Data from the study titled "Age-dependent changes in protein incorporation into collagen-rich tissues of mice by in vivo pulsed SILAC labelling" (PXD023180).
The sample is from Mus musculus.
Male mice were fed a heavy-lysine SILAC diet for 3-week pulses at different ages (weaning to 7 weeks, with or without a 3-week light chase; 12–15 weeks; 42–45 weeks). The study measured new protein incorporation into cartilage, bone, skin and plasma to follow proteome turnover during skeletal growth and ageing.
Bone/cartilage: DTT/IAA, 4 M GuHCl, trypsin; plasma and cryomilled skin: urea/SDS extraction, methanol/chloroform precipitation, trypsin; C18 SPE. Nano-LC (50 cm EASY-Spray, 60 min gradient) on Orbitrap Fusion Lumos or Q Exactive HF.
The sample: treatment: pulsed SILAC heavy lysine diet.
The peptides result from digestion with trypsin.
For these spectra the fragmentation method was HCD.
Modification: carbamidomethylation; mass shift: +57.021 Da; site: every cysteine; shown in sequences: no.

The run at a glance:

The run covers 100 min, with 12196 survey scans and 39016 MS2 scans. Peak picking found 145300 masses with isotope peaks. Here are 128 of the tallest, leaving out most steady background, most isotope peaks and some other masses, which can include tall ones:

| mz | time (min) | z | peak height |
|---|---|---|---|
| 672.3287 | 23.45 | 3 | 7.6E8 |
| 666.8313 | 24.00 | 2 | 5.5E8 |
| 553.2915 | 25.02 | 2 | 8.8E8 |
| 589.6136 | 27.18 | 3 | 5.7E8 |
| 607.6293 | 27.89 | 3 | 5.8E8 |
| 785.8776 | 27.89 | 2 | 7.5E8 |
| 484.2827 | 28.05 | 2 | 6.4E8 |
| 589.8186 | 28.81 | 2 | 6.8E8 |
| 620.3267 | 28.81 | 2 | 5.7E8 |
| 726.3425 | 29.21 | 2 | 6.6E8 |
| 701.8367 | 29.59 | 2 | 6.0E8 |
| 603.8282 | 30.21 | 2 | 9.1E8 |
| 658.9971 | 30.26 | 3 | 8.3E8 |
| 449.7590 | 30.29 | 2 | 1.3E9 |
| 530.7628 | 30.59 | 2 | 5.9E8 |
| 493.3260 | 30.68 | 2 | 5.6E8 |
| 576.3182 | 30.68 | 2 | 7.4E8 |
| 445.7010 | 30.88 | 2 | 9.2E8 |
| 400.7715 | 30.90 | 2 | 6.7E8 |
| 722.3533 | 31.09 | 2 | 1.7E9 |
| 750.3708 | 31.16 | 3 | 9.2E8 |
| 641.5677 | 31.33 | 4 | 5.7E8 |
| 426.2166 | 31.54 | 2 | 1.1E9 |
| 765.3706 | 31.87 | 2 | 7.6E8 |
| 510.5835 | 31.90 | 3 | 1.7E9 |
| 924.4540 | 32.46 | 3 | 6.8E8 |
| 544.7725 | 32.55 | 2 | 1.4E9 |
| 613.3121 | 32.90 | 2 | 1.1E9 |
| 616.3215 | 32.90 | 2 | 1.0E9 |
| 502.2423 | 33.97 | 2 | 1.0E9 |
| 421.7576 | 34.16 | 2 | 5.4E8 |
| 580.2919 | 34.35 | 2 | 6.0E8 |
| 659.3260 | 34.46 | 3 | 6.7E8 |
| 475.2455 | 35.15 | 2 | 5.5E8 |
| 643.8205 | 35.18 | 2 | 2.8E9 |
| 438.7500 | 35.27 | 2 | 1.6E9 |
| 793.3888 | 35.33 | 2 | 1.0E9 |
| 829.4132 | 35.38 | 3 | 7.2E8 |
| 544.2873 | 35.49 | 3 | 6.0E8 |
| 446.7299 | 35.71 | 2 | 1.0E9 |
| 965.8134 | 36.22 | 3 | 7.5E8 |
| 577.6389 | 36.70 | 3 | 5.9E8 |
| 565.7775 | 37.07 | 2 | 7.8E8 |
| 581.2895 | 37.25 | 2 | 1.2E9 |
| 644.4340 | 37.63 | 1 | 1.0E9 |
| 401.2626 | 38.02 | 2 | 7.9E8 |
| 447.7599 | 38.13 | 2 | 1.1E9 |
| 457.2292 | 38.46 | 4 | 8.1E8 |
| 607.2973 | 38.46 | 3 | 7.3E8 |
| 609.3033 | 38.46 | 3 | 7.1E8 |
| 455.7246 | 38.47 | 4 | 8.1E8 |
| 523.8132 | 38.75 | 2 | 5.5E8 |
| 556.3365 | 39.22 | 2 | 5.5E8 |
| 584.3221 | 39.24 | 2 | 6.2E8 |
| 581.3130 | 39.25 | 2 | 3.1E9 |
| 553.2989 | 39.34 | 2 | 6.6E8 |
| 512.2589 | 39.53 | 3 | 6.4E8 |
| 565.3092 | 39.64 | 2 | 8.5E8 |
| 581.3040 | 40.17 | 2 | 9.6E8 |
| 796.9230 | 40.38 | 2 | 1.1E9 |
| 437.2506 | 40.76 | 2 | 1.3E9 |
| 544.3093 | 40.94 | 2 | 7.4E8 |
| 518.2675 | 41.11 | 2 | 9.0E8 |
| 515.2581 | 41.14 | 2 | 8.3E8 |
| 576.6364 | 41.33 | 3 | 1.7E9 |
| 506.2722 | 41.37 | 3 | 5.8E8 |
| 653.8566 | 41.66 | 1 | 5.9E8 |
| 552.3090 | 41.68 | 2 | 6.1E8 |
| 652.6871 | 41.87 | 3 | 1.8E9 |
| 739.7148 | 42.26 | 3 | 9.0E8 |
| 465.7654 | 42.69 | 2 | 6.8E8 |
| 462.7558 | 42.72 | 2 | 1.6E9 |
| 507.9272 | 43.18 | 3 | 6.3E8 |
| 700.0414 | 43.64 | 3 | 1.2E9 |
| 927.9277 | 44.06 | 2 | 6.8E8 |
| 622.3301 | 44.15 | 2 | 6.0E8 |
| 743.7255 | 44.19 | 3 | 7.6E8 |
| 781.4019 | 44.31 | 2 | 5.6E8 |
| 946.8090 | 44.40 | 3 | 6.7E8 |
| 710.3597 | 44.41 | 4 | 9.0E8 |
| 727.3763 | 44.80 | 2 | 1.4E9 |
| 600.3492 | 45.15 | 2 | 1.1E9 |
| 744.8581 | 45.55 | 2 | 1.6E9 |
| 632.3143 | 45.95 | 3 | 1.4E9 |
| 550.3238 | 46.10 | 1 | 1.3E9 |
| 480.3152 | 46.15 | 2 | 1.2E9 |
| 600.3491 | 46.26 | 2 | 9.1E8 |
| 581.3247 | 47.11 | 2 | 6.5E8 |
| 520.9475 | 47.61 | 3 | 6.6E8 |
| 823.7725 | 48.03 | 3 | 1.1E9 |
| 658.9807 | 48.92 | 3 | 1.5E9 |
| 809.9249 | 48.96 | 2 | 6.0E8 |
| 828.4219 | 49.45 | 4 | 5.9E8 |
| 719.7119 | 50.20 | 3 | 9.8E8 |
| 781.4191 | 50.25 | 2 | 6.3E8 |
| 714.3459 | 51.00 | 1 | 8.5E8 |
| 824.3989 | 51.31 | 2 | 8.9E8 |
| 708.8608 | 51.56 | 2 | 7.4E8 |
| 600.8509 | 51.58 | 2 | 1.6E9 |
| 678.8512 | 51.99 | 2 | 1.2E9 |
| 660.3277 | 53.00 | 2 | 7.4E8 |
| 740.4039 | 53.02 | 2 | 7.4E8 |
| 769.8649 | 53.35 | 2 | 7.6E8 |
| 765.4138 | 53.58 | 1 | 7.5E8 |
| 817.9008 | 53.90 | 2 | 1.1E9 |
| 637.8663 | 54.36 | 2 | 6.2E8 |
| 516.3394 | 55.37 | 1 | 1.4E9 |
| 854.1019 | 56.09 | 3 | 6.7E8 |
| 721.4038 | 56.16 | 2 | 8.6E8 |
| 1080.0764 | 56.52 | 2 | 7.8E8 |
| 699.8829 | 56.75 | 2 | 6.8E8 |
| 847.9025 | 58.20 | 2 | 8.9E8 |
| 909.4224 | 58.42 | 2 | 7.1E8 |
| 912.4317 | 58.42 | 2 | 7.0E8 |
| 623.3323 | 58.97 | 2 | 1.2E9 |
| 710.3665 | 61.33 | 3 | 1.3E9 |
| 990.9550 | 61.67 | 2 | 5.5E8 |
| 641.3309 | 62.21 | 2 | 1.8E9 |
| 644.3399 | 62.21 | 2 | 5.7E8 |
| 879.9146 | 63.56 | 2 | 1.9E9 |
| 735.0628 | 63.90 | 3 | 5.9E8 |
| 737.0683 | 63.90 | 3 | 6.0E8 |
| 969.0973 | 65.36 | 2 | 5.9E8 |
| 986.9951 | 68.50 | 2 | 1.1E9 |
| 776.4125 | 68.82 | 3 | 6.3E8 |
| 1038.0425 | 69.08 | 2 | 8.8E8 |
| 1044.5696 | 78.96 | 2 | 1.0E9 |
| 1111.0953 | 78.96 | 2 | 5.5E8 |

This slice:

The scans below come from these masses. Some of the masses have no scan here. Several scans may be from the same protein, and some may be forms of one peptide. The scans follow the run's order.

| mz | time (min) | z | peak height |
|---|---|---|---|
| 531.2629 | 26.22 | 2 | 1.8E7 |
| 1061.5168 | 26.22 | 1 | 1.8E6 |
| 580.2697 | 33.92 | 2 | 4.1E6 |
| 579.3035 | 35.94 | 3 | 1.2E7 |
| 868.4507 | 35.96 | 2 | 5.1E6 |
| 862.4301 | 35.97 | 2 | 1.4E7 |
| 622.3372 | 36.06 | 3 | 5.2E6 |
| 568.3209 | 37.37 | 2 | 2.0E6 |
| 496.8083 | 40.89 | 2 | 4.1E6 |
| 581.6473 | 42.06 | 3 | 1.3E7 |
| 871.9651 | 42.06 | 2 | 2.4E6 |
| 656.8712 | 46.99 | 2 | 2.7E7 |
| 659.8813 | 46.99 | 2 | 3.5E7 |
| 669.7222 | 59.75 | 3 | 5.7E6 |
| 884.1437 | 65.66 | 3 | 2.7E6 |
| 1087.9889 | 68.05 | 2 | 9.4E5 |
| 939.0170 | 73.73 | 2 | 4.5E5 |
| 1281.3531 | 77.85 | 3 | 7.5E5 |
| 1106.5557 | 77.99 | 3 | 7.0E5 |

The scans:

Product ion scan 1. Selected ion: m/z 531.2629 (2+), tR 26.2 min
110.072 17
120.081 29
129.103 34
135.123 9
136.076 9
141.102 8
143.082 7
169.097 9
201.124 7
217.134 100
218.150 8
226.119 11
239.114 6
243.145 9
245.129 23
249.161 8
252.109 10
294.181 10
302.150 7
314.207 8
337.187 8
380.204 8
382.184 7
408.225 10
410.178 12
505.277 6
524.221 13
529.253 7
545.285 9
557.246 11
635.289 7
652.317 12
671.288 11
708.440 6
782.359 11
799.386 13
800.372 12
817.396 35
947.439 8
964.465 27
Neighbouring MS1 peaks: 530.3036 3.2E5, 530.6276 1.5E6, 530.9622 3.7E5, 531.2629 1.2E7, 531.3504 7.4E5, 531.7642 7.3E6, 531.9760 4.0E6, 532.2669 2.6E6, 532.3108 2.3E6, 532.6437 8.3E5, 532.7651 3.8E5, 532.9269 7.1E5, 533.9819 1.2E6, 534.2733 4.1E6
Peptide: PFGNTHNKF (confident)
Protein: Creatine kinase M-type (Ckm, P07310)
Peaks accounted for:
H immonium	110.072
F immonium	120.081
a2	217.134
int TH	239.114
int NK	243.145
b2	245.129
int HN	252.109
y2	294.181
b3	302.150
int HNK	380.204
y3	408.225
int GNTH	410.178
y4	545.285
y7-H2O	799.386
y7-NH3	800.372
y7	817.396
y8-NH3	947.439
y8	964.465

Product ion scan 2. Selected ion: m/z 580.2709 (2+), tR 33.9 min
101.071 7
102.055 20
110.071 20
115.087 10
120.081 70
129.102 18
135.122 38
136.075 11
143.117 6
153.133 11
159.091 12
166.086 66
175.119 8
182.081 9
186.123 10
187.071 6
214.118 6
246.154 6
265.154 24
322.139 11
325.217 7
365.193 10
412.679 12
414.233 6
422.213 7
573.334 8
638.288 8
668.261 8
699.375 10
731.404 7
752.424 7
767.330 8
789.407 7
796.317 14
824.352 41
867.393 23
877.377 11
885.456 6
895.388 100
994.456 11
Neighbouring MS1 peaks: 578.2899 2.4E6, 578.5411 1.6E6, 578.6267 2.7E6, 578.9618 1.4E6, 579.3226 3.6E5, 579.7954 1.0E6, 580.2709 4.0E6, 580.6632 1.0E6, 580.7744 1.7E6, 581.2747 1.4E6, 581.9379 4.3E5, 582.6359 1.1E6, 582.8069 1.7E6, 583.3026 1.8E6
Peptide: VGAHGSEEGAVF (confident)
Protein: Cytoskeleton-associated protein 4 (Ckap4, Q8BMK4)
Peaks accounted for:
E immonium	102.055
H immonium	110.071
F immonium	120.081
a2	129.102
y1	166.086
int EG	187.071
y2	265.154
b4	365.193
b9^2+	412.679
b5	422.213
b7	638.288
b8	767.330
b9	824.352
a10	867.393
b10-H2O	877.377
b10	895.388
b11	994.456

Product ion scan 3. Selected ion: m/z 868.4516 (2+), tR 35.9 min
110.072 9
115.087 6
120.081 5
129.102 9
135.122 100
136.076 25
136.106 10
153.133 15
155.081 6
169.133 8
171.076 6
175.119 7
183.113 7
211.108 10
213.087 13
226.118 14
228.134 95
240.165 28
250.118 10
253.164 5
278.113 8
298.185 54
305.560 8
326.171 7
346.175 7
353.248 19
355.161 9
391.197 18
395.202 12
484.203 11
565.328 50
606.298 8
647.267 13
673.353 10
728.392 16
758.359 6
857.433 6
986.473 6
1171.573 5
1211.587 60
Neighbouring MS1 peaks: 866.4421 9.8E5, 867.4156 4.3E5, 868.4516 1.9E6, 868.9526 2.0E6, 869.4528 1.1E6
Peptide: LNYK[Label:13C(6)]PQEEYPDLSK[Label:13C(6)] (confident)
Protein: Creatine kinase M-type (Ckm, P07310)
Peaks accounted for:
y1-H2O	135.122
Y immonium	136.076
y1-NH3	136.106
y1	153.133
b2-NH3	211.108
int PD	213.087
int PQ	226.118
b2	228.134
y2	240.165
int NY-CO	250.118
int NY	278.113
int YK[Label:13C(6)]	298.185
int PDL	326.171
y3	353.248
int PQE	355.161
b3	391.197
int PQEE	484.203
y5	565.328
y10^2+	606.298
int PQEEY	647.267
y11^2+	673.353
y6	728.392
y7	857.433
y8	986.473
b9	1171.573
y10	1211.587

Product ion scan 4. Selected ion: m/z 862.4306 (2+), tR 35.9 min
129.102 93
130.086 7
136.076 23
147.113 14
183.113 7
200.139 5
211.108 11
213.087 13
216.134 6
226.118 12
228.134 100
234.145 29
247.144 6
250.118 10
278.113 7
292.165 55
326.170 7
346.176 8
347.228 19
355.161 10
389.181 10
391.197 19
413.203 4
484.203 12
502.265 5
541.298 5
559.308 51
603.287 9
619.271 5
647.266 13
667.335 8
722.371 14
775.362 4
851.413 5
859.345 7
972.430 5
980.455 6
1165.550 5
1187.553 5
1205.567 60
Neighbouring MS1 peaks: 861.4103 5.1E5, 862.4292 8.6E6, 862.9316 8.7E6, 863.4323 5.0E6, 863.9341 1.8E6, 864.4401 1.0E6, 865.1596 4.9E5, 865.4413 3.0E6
Against scan 3, this peptide measures about 12.04 Da lighter. Recurring here: scan 3's b2 and b3. Shifted by that mass, divided by the ion's charge: scan 3's y11^2+ to 667.335.
Peptide: LNYKPQEEYPDLSK (confident)
Protein: Creatine kinase M-type (Ckm, P07310)
Peaks accounted for:
y1-H2O	129.102
y1-NH3	130.086
Y immonium	136.076
y1	147.113
a2	200.139
b2-NH3	211.108
int PD	213.087
y2-H2O	216.134
int PQ	226.118
b2	228.134
y2	234.145
int NY-CO	250.118
int NY	278.113
int YK	292.165
int PDL	326.170
y3	347.228
int PQE	355.161
b3	391.197
int PDLS	413.203
int PQEE	484.203
b4-NH3	502.265
y5-H2O	541.298
y5	559.308
y10^2+	603.287
int PQEEY	647.266
y11^2+	667.335
y6	722.371
y7	851.413
y8	980.455
b9	1165.550
y10-H2O	1187.553
y10	1205.567

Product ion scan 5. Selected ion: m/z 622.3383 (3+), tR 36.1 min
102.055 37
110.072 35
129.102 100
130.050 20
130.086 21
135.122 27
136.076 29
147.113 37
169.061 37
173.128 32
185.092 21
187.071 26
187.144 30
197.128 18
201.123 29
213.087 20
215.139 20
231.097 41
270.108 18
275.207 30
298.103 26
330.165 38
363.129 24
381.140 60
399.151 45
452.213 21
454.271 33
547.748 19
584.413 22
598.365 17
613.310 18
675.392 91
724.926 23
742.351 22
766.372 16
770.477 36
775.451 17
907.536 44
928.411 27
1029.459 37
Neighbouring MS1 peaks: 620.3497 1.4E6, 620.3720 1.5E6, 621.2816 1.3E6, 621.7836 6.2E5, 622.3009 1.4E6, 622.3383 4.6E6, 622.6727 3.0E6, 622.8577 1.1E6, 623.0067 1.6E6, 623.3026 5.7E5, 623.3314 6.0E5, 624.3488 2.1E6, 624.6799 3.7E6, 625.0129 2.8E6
Peptide: EGETVTEVIHGEPVIKK (confident)
Protein: Periostin (Postn, Q62009)
Peaks accounted for:
a1	102.055
H immonium	110.072
y1-H2O	129.102
y1-NH3	130.086
y1	147.113
b2-H2O	169.061
int TV-CO	173.128
b2	187.071
int PV	197.128
int TV	201.123
int ET-H2O	213.087
int ET	231.097
y2	275.207
b3-H2O	298.103
int ETV	330.165
b4-H2O	399.151
y8^2+	454.271
y5	584.413
y12^2+	675.392
y13^2+	724.926
y7	770.477
y14^2+	775.451
y8	907.536
Likely also present: LTTGEEYQFR, 2+, precursor 622.30. Ions: b2 215.139, y4 613.310, y5 742.351, y7 928.411, y8 1029.459

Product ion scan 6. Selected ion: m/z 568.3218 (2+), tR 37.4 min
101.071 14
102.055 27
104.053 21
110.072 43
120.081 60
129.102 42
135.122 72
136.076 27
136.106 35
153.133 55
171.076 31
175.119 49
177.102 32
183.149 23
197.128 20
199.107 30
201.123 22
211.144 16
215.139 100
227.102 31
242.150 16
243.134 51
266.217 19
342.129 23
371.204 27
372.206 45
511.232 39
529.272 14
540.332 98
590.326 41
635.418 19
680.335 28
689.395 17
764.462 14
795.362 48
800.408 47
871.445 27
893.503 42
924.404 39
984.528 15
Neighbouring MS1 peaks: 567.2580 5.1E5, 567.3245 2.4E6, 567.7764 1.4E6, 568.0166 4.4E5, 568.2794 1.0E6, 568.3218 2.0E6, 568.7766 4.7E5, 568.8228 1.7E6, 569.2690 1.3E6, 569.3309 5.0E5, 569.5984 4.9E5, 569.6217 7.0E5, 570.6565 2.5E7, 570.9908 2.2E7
Peptide: LEEELQQLK[Label:13C(6)] (probable)
Protein: Cytoskeleton-associated protein 4 (Ckap4, Q8BMK4)
Peaks accounted for:
Q immonium	101.071
E immonium	102.055
y1-H2O	135.122
y1-NH3	136.106
y1	153.133
a2	215.139
b2	243.134
y2	266.217
y5	635.418
y6	764.462
y7	893.503

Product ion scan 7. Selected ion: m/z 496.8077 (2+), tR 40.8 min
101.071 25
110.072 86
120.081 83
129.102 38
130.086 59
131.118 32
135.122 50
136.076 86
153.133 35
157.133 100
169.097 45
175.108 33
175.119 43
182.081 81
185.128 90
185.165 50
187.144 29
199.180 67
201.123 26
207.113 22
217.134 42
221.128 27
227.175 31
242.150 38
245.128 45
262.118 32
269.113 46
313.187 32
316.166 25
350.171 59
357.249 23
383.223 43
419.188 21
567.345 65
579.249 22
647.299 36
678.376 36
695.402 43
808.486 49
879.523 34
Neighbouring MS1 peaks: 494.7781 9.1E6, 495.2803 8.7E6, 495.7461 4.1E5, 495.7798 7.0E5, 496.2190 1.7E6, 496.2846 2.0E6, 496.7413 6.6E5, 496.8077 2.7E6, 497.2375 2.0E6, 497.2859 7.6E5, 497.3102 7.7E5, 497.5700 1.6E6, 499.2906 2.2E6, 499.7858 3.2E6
Peptide: LALQALTEK[Label:13C(6)] (confident)
Protein: Cytoskeleton-associated protein 4 (Ckap4, Q8BMK4)
Peaks accounted for:
Q immonium	101.071
y1-H2O	135.122
y1	153.133
a2	157.133
b2	185.128
int ALQ	313.187
y3	383.223
y5	567.345
y6-NH3	678.376
y6	695.402
y7	808.486
y8	879.523

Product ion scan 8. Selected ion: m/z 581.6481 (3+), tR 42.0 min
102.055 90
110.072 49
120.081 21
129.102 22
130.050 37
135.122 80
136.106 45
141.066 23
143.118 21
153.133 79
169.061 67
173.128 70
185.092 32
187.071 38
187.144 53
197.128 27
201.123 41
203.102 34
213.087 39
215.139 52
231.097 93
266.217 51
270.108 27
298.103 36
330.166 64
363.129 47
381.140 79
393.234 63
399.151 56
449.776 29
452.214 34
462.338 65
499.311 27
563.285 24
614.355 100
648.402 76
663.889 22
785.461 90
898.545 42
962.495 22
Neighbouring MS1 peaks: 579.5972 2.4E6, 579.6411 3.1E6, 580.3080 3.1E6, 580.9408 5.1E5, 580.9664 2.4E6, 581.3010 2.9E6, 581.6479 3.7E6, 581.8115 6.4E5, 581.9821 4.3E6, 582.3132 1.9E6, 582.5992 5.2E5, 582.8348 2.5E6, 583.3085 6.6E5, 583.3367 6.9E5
Against scan 5, the neutral mass is about 122.07 Da lighter. Shared peaks include scan 5's b2. Shifted by that mass, divided by the ion's charge: scan 5's y2 to 153.133 (y1 here), y5 to 462.338 (y4 here), y7 to 648.402 (y6 here), y8 to 785.461 (y7 here), y8^2+ to 393.234 (y7^2+ here).
Peptide: EGETVTEVIHGEPVIK[Label:13C(6)] (confident)
Protein: Periostin (Postn, Q62009)
Peaks accounted for:
a1	102.055
H immonium	110.072
y1-H2O	135.122
y1-NH3	136.106
y1	153.133
b2-H2O	169.061
int TV-CO	173.128
b2	187.071
int PV	197.128
int TV	201.123
int ET-CO	203.102
int ET-H2O	213.087
int ET	231.097
y2	266.217
b3-H2O	298.103
int ETV	330.166
y7^2+	393.234
b4-H2O	399.151
y8^2+	449.776
y4	462.338
y9^2+	499.311
y11^2+	614.355
y6	648.402
y12^2+	663.889
y7	785.461
y8	898.545

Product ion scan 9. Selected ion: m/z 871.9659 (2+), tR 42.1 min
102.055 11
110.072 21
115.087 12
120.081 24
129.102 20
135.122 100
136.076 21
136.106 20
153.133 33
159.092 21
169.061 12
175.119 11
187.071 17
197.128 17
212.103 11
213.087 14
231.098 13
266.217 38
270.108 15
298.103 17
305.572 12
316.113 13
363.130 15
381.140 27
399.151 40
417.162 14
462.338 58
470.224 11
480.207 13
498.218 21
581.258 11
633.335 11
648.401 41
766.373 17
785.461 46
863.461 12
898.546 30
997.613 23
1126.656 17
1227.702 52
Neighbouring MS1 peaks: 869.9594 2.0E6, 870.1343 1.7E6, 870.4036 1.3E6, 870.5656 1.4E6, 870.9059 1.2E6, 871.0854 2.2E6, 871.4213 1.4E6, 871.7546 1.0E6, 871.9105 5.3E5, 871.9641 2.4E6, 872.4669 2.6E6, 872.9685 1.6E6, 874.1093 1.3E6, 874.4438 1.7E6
The same neutral mass as scan 8, at another charge and at about the same time. Recurring here: that scan's b2, y1, y2, y4, y6, y7 and y8.
Peptide: EGETVTEVIHGEPVIK[Label:13C(6)] (confident)
Protein: Periostin (Postn, Q62009)
Peaks accounted for:
a1	102.055
H immonium	110.072
y1-H2O	135.122
y1-NH3	136.106
y1	153.133
b2-H2O	169.061
b2	187.071
int PV	197.128
int ET-H2O	213.087
int ET	231.098
y2	266.217
b3-H2O	298.103
b3	316.113
b4-H2O	399.151
b4	417.162
y4	462.338
b5-H2O	498.218
y6	648.401
y7	785.461
precursor-NH3^2+	863.461
y8	898.546
y9	997.613
y10	1126.656
y11	1227.702

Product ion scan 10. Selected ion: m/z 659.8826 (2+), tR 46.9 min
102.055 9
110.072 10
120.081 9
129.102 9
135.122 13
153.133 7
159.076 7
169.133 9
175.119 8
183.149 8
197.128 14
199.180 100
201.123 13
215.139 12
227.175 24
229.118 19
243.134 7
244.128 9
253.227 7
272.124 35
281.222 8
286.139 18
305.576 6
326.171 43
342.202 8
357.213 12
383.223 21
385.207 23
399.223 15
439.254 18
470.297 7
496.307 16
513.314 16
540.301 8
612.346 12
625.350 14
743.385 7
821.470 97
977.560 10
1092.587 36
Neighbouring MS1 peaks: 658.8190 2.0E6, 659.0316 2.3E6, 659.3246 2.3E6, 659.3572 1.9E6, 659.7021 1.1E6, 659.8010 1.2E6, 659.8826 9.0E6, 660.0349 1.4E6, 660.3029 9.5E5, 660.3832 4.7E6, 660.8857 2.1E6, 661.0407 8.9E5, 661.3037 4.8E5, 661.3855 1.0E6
Peptide: IIDGVPVEITEK[Label:13C(6)] (confident)
Protein: Periostin (Postn, Q62009)
Peaks accounted for:
E immonium	102.055
y1-H2O	135.122
y1	153.133
int VP-CO	169.133
int VP	197.128
a2	199.180
int ID-CO	201.123
int IT	215.139
b2	227.175
int ID	229.118
int EI	243.134
int DGV	272.124
int IDG	286.139
int PVE	326.171
b3	342.202
y3	383.223
int IDGV	385.207
b4	399.223
int PVEI	439.254
y4	496.307
int PVEIT	540.301
y5	625.350
y7	821.470
y9	977.560
y10	1092.587

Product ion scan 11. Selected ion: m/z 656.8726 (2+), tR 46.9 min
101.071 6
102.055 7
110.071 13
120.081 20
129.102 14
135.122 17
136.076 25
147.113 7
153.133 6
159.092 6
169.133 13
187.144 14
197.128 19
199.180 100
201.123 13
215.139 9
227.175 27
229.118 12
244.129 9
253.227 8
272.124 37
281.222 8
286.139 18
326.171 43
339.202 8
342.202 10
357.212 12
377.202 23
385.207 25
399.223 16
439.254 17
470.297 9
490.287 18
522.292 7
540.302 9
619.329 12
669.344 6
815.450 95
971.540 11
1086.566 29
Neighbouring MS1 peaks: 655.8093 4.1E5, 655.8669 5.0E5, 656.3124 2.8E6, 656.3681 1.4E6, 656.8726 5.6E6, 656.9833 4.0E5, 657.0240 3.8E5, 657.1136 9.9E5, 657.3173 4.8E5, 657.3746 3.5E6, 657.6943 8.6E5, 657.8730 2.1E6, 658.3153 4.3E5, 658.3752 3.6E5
Relative to scan 10, this peptide measures about 6.02 Da lighter. Shared peaks include scan 10's b2, b3 and b4. Shifted by that mass: that scan's y1 to 147.113, y3 to 377.202, y4 to 490.287, y5 to 619.329, y7 to 815.450.
Peptide: IIDGVPVEITEK (confident)
Protein: Periostin (Postn, Q62009)
Peaks accounted for:
E immonium	102.055
y1-H2O	129.102
y1	147.113
int VP-CO	169.133
int IT-CO	187.144
int VP	197.128
a2	199.180
int ID-CO	201.123
int IT	215.139
b2	227.175
int ID	229.118
int DGV	272.124
int IDG	286.139
int PVE	326.171
b3	342.202
y3	377.202
int IDGV	385.207
b4	399.223
int PVEI	439.254
y4	490.287
int PVEIT	540.302
y5	619.329
int PVEITE	669.344
y7	815.450
y9	971.540
y10	1086.566

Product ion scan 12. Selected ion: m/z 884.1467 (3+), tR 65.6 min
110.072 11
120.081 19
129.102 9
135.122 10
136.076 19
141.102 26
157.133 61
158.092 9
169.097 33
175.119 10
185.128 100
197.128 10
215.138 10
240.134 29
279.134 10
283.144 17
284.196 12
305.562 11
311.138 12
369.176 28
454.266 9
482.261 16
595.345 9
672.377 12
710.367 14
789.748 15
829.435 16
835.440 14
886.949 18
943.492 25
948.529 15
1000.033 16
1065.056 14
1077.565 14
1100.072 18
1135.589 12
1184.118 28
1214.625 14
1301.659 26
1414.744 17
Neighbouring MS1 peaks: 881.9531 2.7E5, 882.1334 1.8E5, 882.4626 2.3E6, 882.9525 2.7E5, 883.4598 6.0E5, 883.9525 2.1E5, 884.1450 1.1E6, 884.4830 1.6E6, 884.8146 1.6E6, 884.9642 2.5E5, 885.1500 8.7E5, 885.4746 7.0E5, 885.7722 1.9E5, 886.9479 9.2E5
Peptide: ALVPAAELLDSGVISHELYQQLQR (confident)
Protein: Plectin (Plec, Q9QXS1)
Peaks accounted for:
H immonium	110.072
Y immonium	136.076
int PA-CO	141.102
a2	157.133
y1-NH3	158.092
int PA	169.097
y1	175.119
b2	185.128
int VP	197.128
int PAA	240.134
b3	284.196
int PAAE	369.176
int PAAEL	482.261
int PAAELL	595.345
y5	672.377
y21^3+	789.748
y14^2+	829.435
y6	835.440
y15^2+	886.949
y16^2+	943.492
y7	948.529
y17^2+	1000.033
y8	1077.565
y19^2+	1100.072
y20^2+	1135.589
y21^2+	1184.118
y9	1214.625
y10	1301.659
y11	1414.744

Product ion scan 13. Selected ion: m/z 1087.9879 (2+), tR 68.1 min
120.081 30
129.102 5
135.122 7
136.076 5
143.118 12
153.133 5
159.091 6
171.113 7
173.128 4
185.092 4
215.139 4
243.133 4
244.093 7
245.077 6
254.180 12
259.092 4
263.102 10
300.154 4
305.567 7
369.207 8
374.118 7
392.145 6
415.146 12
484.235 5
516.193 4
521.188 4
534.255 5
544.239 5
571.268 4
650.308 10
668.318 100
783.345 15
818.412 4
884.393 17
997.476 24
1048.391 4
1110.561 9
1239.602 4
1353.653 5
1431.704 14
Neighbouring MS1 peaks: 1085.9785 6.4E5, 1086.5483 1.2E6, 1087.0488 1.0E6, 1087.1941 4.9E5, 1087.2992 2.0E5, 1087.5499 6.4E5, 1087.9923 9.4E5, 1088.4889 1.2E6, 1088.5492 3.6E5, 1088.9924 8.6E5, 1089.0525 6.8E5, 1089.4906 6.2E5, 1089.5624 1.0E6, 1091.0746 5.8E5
Peptide: GLFDEEMNEILTDPSDDTK[Label:13C(6)] (confident)
Protein: Plectin (Plec, Q9QXS1)
Peaks accounted for:
F immonium	120.081
y1-H2O	135.122
a2	143.118
y1	153.133
b2	171.113
int PS	185.092
int LT	215.139
int EI	243.133
int NE	244.093
int DE	245.077
y2	254.180
int EE	259.092
int FD	263.102
y3	369.207
int DEE	374.118
int FDE	392.145
int DPSD	415.146
y4	484.235
int PSDDT	516.193
int FDEE	521.188
b5-H2O	544.239
y5	571.268
y6-H2O	650.308
y6	668.318
y7	783.345
y8	884.393
y9	997.476
b9-NH3	1048.391
y10	1110.561
y11	1239.602
y12	1353.653

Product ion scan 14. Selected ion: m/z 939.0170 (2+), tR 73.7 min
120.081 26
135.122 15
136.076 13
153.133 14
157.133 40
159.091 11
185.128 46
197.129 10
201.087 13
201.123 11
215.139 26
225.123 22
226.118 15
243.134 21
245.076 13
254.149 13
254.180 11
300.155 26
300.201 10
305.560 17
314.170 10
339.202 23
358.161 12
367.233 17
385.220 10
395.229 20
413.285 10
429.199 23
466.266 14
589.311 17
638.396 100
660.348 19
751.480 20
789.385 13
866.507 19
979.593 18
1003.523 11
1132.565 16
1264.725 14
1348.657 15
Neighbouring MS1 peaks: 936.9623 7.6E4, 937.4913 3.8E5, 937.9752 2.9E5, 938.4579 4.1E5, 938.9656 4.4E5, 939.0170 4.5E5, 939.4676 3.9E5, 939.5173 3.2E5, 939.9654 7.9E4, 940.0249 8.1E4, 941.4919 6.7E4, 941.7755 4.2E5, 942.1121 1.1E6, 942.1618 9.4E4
Peptide: ELGLAEGDIIDIPQLFK[Label:13C(6)] (confident)
Protein: Protein-arginine deiminase type-3 (Padi3, Q9Z184) (or a close relative)
Peaks accounted for:
F immonium	120.081
y1-H2O	135.122
y1	153.133
int LA-CO	157.133
int LA	185.128
int AE	201.087
a2	215.139
b2-H2O	225.123
int PQ	226.118
b2	243.134
b3	300.155
y2	300.201
int LAE	314.170
int IPQ	339.202
b4-H2O	395.229
y3	413.285
b5-H2O	466.266
y5	638.396
y6	751.480
y7	866.507
y8	979.593
y11	1264.725

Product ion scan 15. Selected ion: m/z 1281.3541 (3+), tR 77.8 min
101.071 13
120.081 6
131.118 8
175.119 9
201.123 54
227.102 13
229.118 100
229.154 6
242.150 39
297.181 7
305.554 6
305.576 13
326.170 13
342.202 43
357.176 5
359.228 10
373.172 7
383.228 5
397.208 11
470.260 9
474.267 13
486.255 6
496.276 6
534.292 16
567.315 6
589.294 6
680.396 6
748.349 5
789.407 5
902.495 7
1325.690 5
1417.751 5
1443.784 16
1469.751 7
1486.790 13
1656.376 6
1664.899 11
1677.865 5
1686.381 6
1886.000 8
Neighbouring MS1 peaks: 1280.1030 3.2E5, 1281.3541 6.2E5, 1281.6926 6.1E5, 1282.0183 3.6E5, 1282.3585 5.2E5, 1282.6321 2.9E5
Peptide: DLLQPEVAVALLEAQAGTGHIIDPATSARLTVDEAVR at M+2 (likely); or DLLQPEVAVALLEAQ[Deamidated]AGTGHIIDPATSARLTVDEAVR at M+1 (unlikely)
Protein: Plectin (Plec, Q9QXS1)
Peaks accounted for under the best match:
Q immonium	101.071
y1	175.119
a2	201.123
int PE	227.102
b2	229.118
int LQ	242.150
int PEV	326.170
b3	342.202
int PATS	357.176
int PEVA	397.208
b4	470.260
y4	474.267
int PEVAV	496.276
b5	567.315
y5	589.294
y7	789.407
y8	902.495

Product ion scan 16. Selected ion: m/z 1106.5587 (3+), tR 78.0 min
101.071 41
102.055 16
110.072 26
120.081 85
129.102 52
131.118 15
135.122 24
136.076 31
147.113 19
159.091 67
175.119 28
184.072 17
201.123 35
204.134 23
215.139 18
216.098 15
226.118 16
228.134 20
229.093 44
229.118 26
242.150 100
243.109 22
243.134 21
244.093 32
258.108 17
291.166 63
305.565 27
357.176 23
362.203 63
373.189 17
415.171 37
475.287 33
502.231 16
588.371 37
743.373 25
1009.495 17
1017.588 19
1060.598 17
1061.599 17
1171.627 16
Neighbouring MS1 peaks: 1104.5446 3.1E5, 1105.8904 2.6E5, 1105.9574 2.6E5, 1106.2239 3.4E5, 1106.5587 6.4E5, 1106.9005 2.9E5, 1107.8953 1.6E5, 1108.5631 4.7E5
Peptide: LQMEAGLCEEQLN[Deamidated]QADALLQSDIRLLASGK at M+2 (possible); or LQMEAGLCEEQLNQADALLQ[Deamidated]SDIRLLASGK at M+2 (unlikely); or LQMEAGLCEEQ[Deamidated]LNQADALLQSDIRLLASGK at M+2 (unlikely); or LQMEAGLCEEQLNQ[Deamidated]ADALLQSDIRLLASGK at M+2 (unlikely)
Protein: Plectin (Plec, Q9QXS1)
Peaks accounted for under the best match:
Q immonium	101.071
E immonium	102.055
y1-H2O	129.102
y1	147.113
y2	204.134
int ASG	216.098
b2	242.150
int EAG	258.108
y3	291.166
int QLN[Deamidated]	357.176
y4	362.203
b3	373.189
y5	475.287
b4	502.231
y6	588.371
b7	743.373

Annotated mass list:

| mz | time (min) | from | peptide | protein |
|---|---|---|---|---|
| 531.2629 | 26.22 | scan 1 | PFGNTHNKF | Ckm |
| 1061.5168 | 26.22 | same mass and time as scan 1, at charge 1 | PFGNTHNKF | Ckm |
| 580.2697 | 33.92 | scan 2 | VGAHGSEEGAVF | Ckap4 |
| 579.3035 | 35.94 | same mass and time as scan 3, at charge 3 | LNYK[Label:13C(6)]PQEEYPDLSK[Label:13C(6)] | Ckm |
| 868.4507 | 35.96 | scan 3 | LNYK[Label:13C(6)]PQEEYPDLSK[Label:13C(6)] | Ckm |
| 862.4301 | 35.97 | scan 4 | LNYKPQEEYPDLSK | Ckm |
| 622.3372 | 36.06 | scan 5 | EGETVTEVIHGEPVIKK | Postn |
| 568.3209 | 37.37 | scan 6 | LEEELQQLK[Label:13C(6)] | Ckap4 |
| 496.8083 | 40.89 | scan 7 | LALQALTEK[Label:13C(6)] | Ckap4 |
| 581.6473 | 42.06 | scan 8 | EGETVTEVIHGEPVIK[Label:13C(6)] | Postn |
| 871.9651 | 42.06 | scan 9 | EGETVTEVIHGEPVIK[Label:13C(6)] | Postn |
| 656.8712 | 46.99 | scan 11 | IIDGVPVEITEK | Postn |
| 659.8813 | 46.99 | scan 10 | IIDGVPVEITEK[Label:13C(6)] | Postn |
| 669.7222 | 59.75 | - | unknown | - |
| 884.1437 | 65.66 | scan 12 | ALVPAAELLDSGVISHELYQQLQR | Plec |
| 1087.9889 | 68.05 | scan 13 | GLFDEEMNEILTDPSDDTK[Label:13C(6)] | Plec |
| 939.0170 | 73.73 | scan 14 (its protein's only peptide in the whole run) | ELGLAEGDIIDIPQLFK[Label:13C(6)] | Padi3 (or a close relative) (rests on one peptide) |
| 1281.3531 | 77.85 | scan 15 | DLLQPEVAVALLEAQAGTGHIIDPATSARLTVDEAVR at M+2 (uncertain) | Plec |
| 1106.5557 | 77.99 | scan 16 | LQMEAGLCEEQLN[Deamidated]QADALLQSDIRLLASGK at M+2 (uncertain) | Plec |

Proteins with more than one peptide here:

- Scans 1, 3 and 4: 2 peptides of Creatine kinase M-type (Ckm, P07310). These scans cover residues 2-10 and 12-25 of its 381 residues.
- Scans 2, 6 and 7: 3 peptides of Cytoskeleton-associated protein 4 (Ckap4, Q8BMK4). These scans cover residues 327-335 and 353-373 of its 575 residues.
- Scans 5, 8, 9, 10 and 11: 3 peptides of Periostin (Postn, Q62009). These scans cover residues 718-734 and 738-749 of its 838 residues.
- Scans 12, 13, 15 and 16: 4 peptides of Plectin (Plec, Q9QXS1). These scans cover residues 549-578, 3123-3146, 3191-3227 and 4214-4232 of its 4691 residues.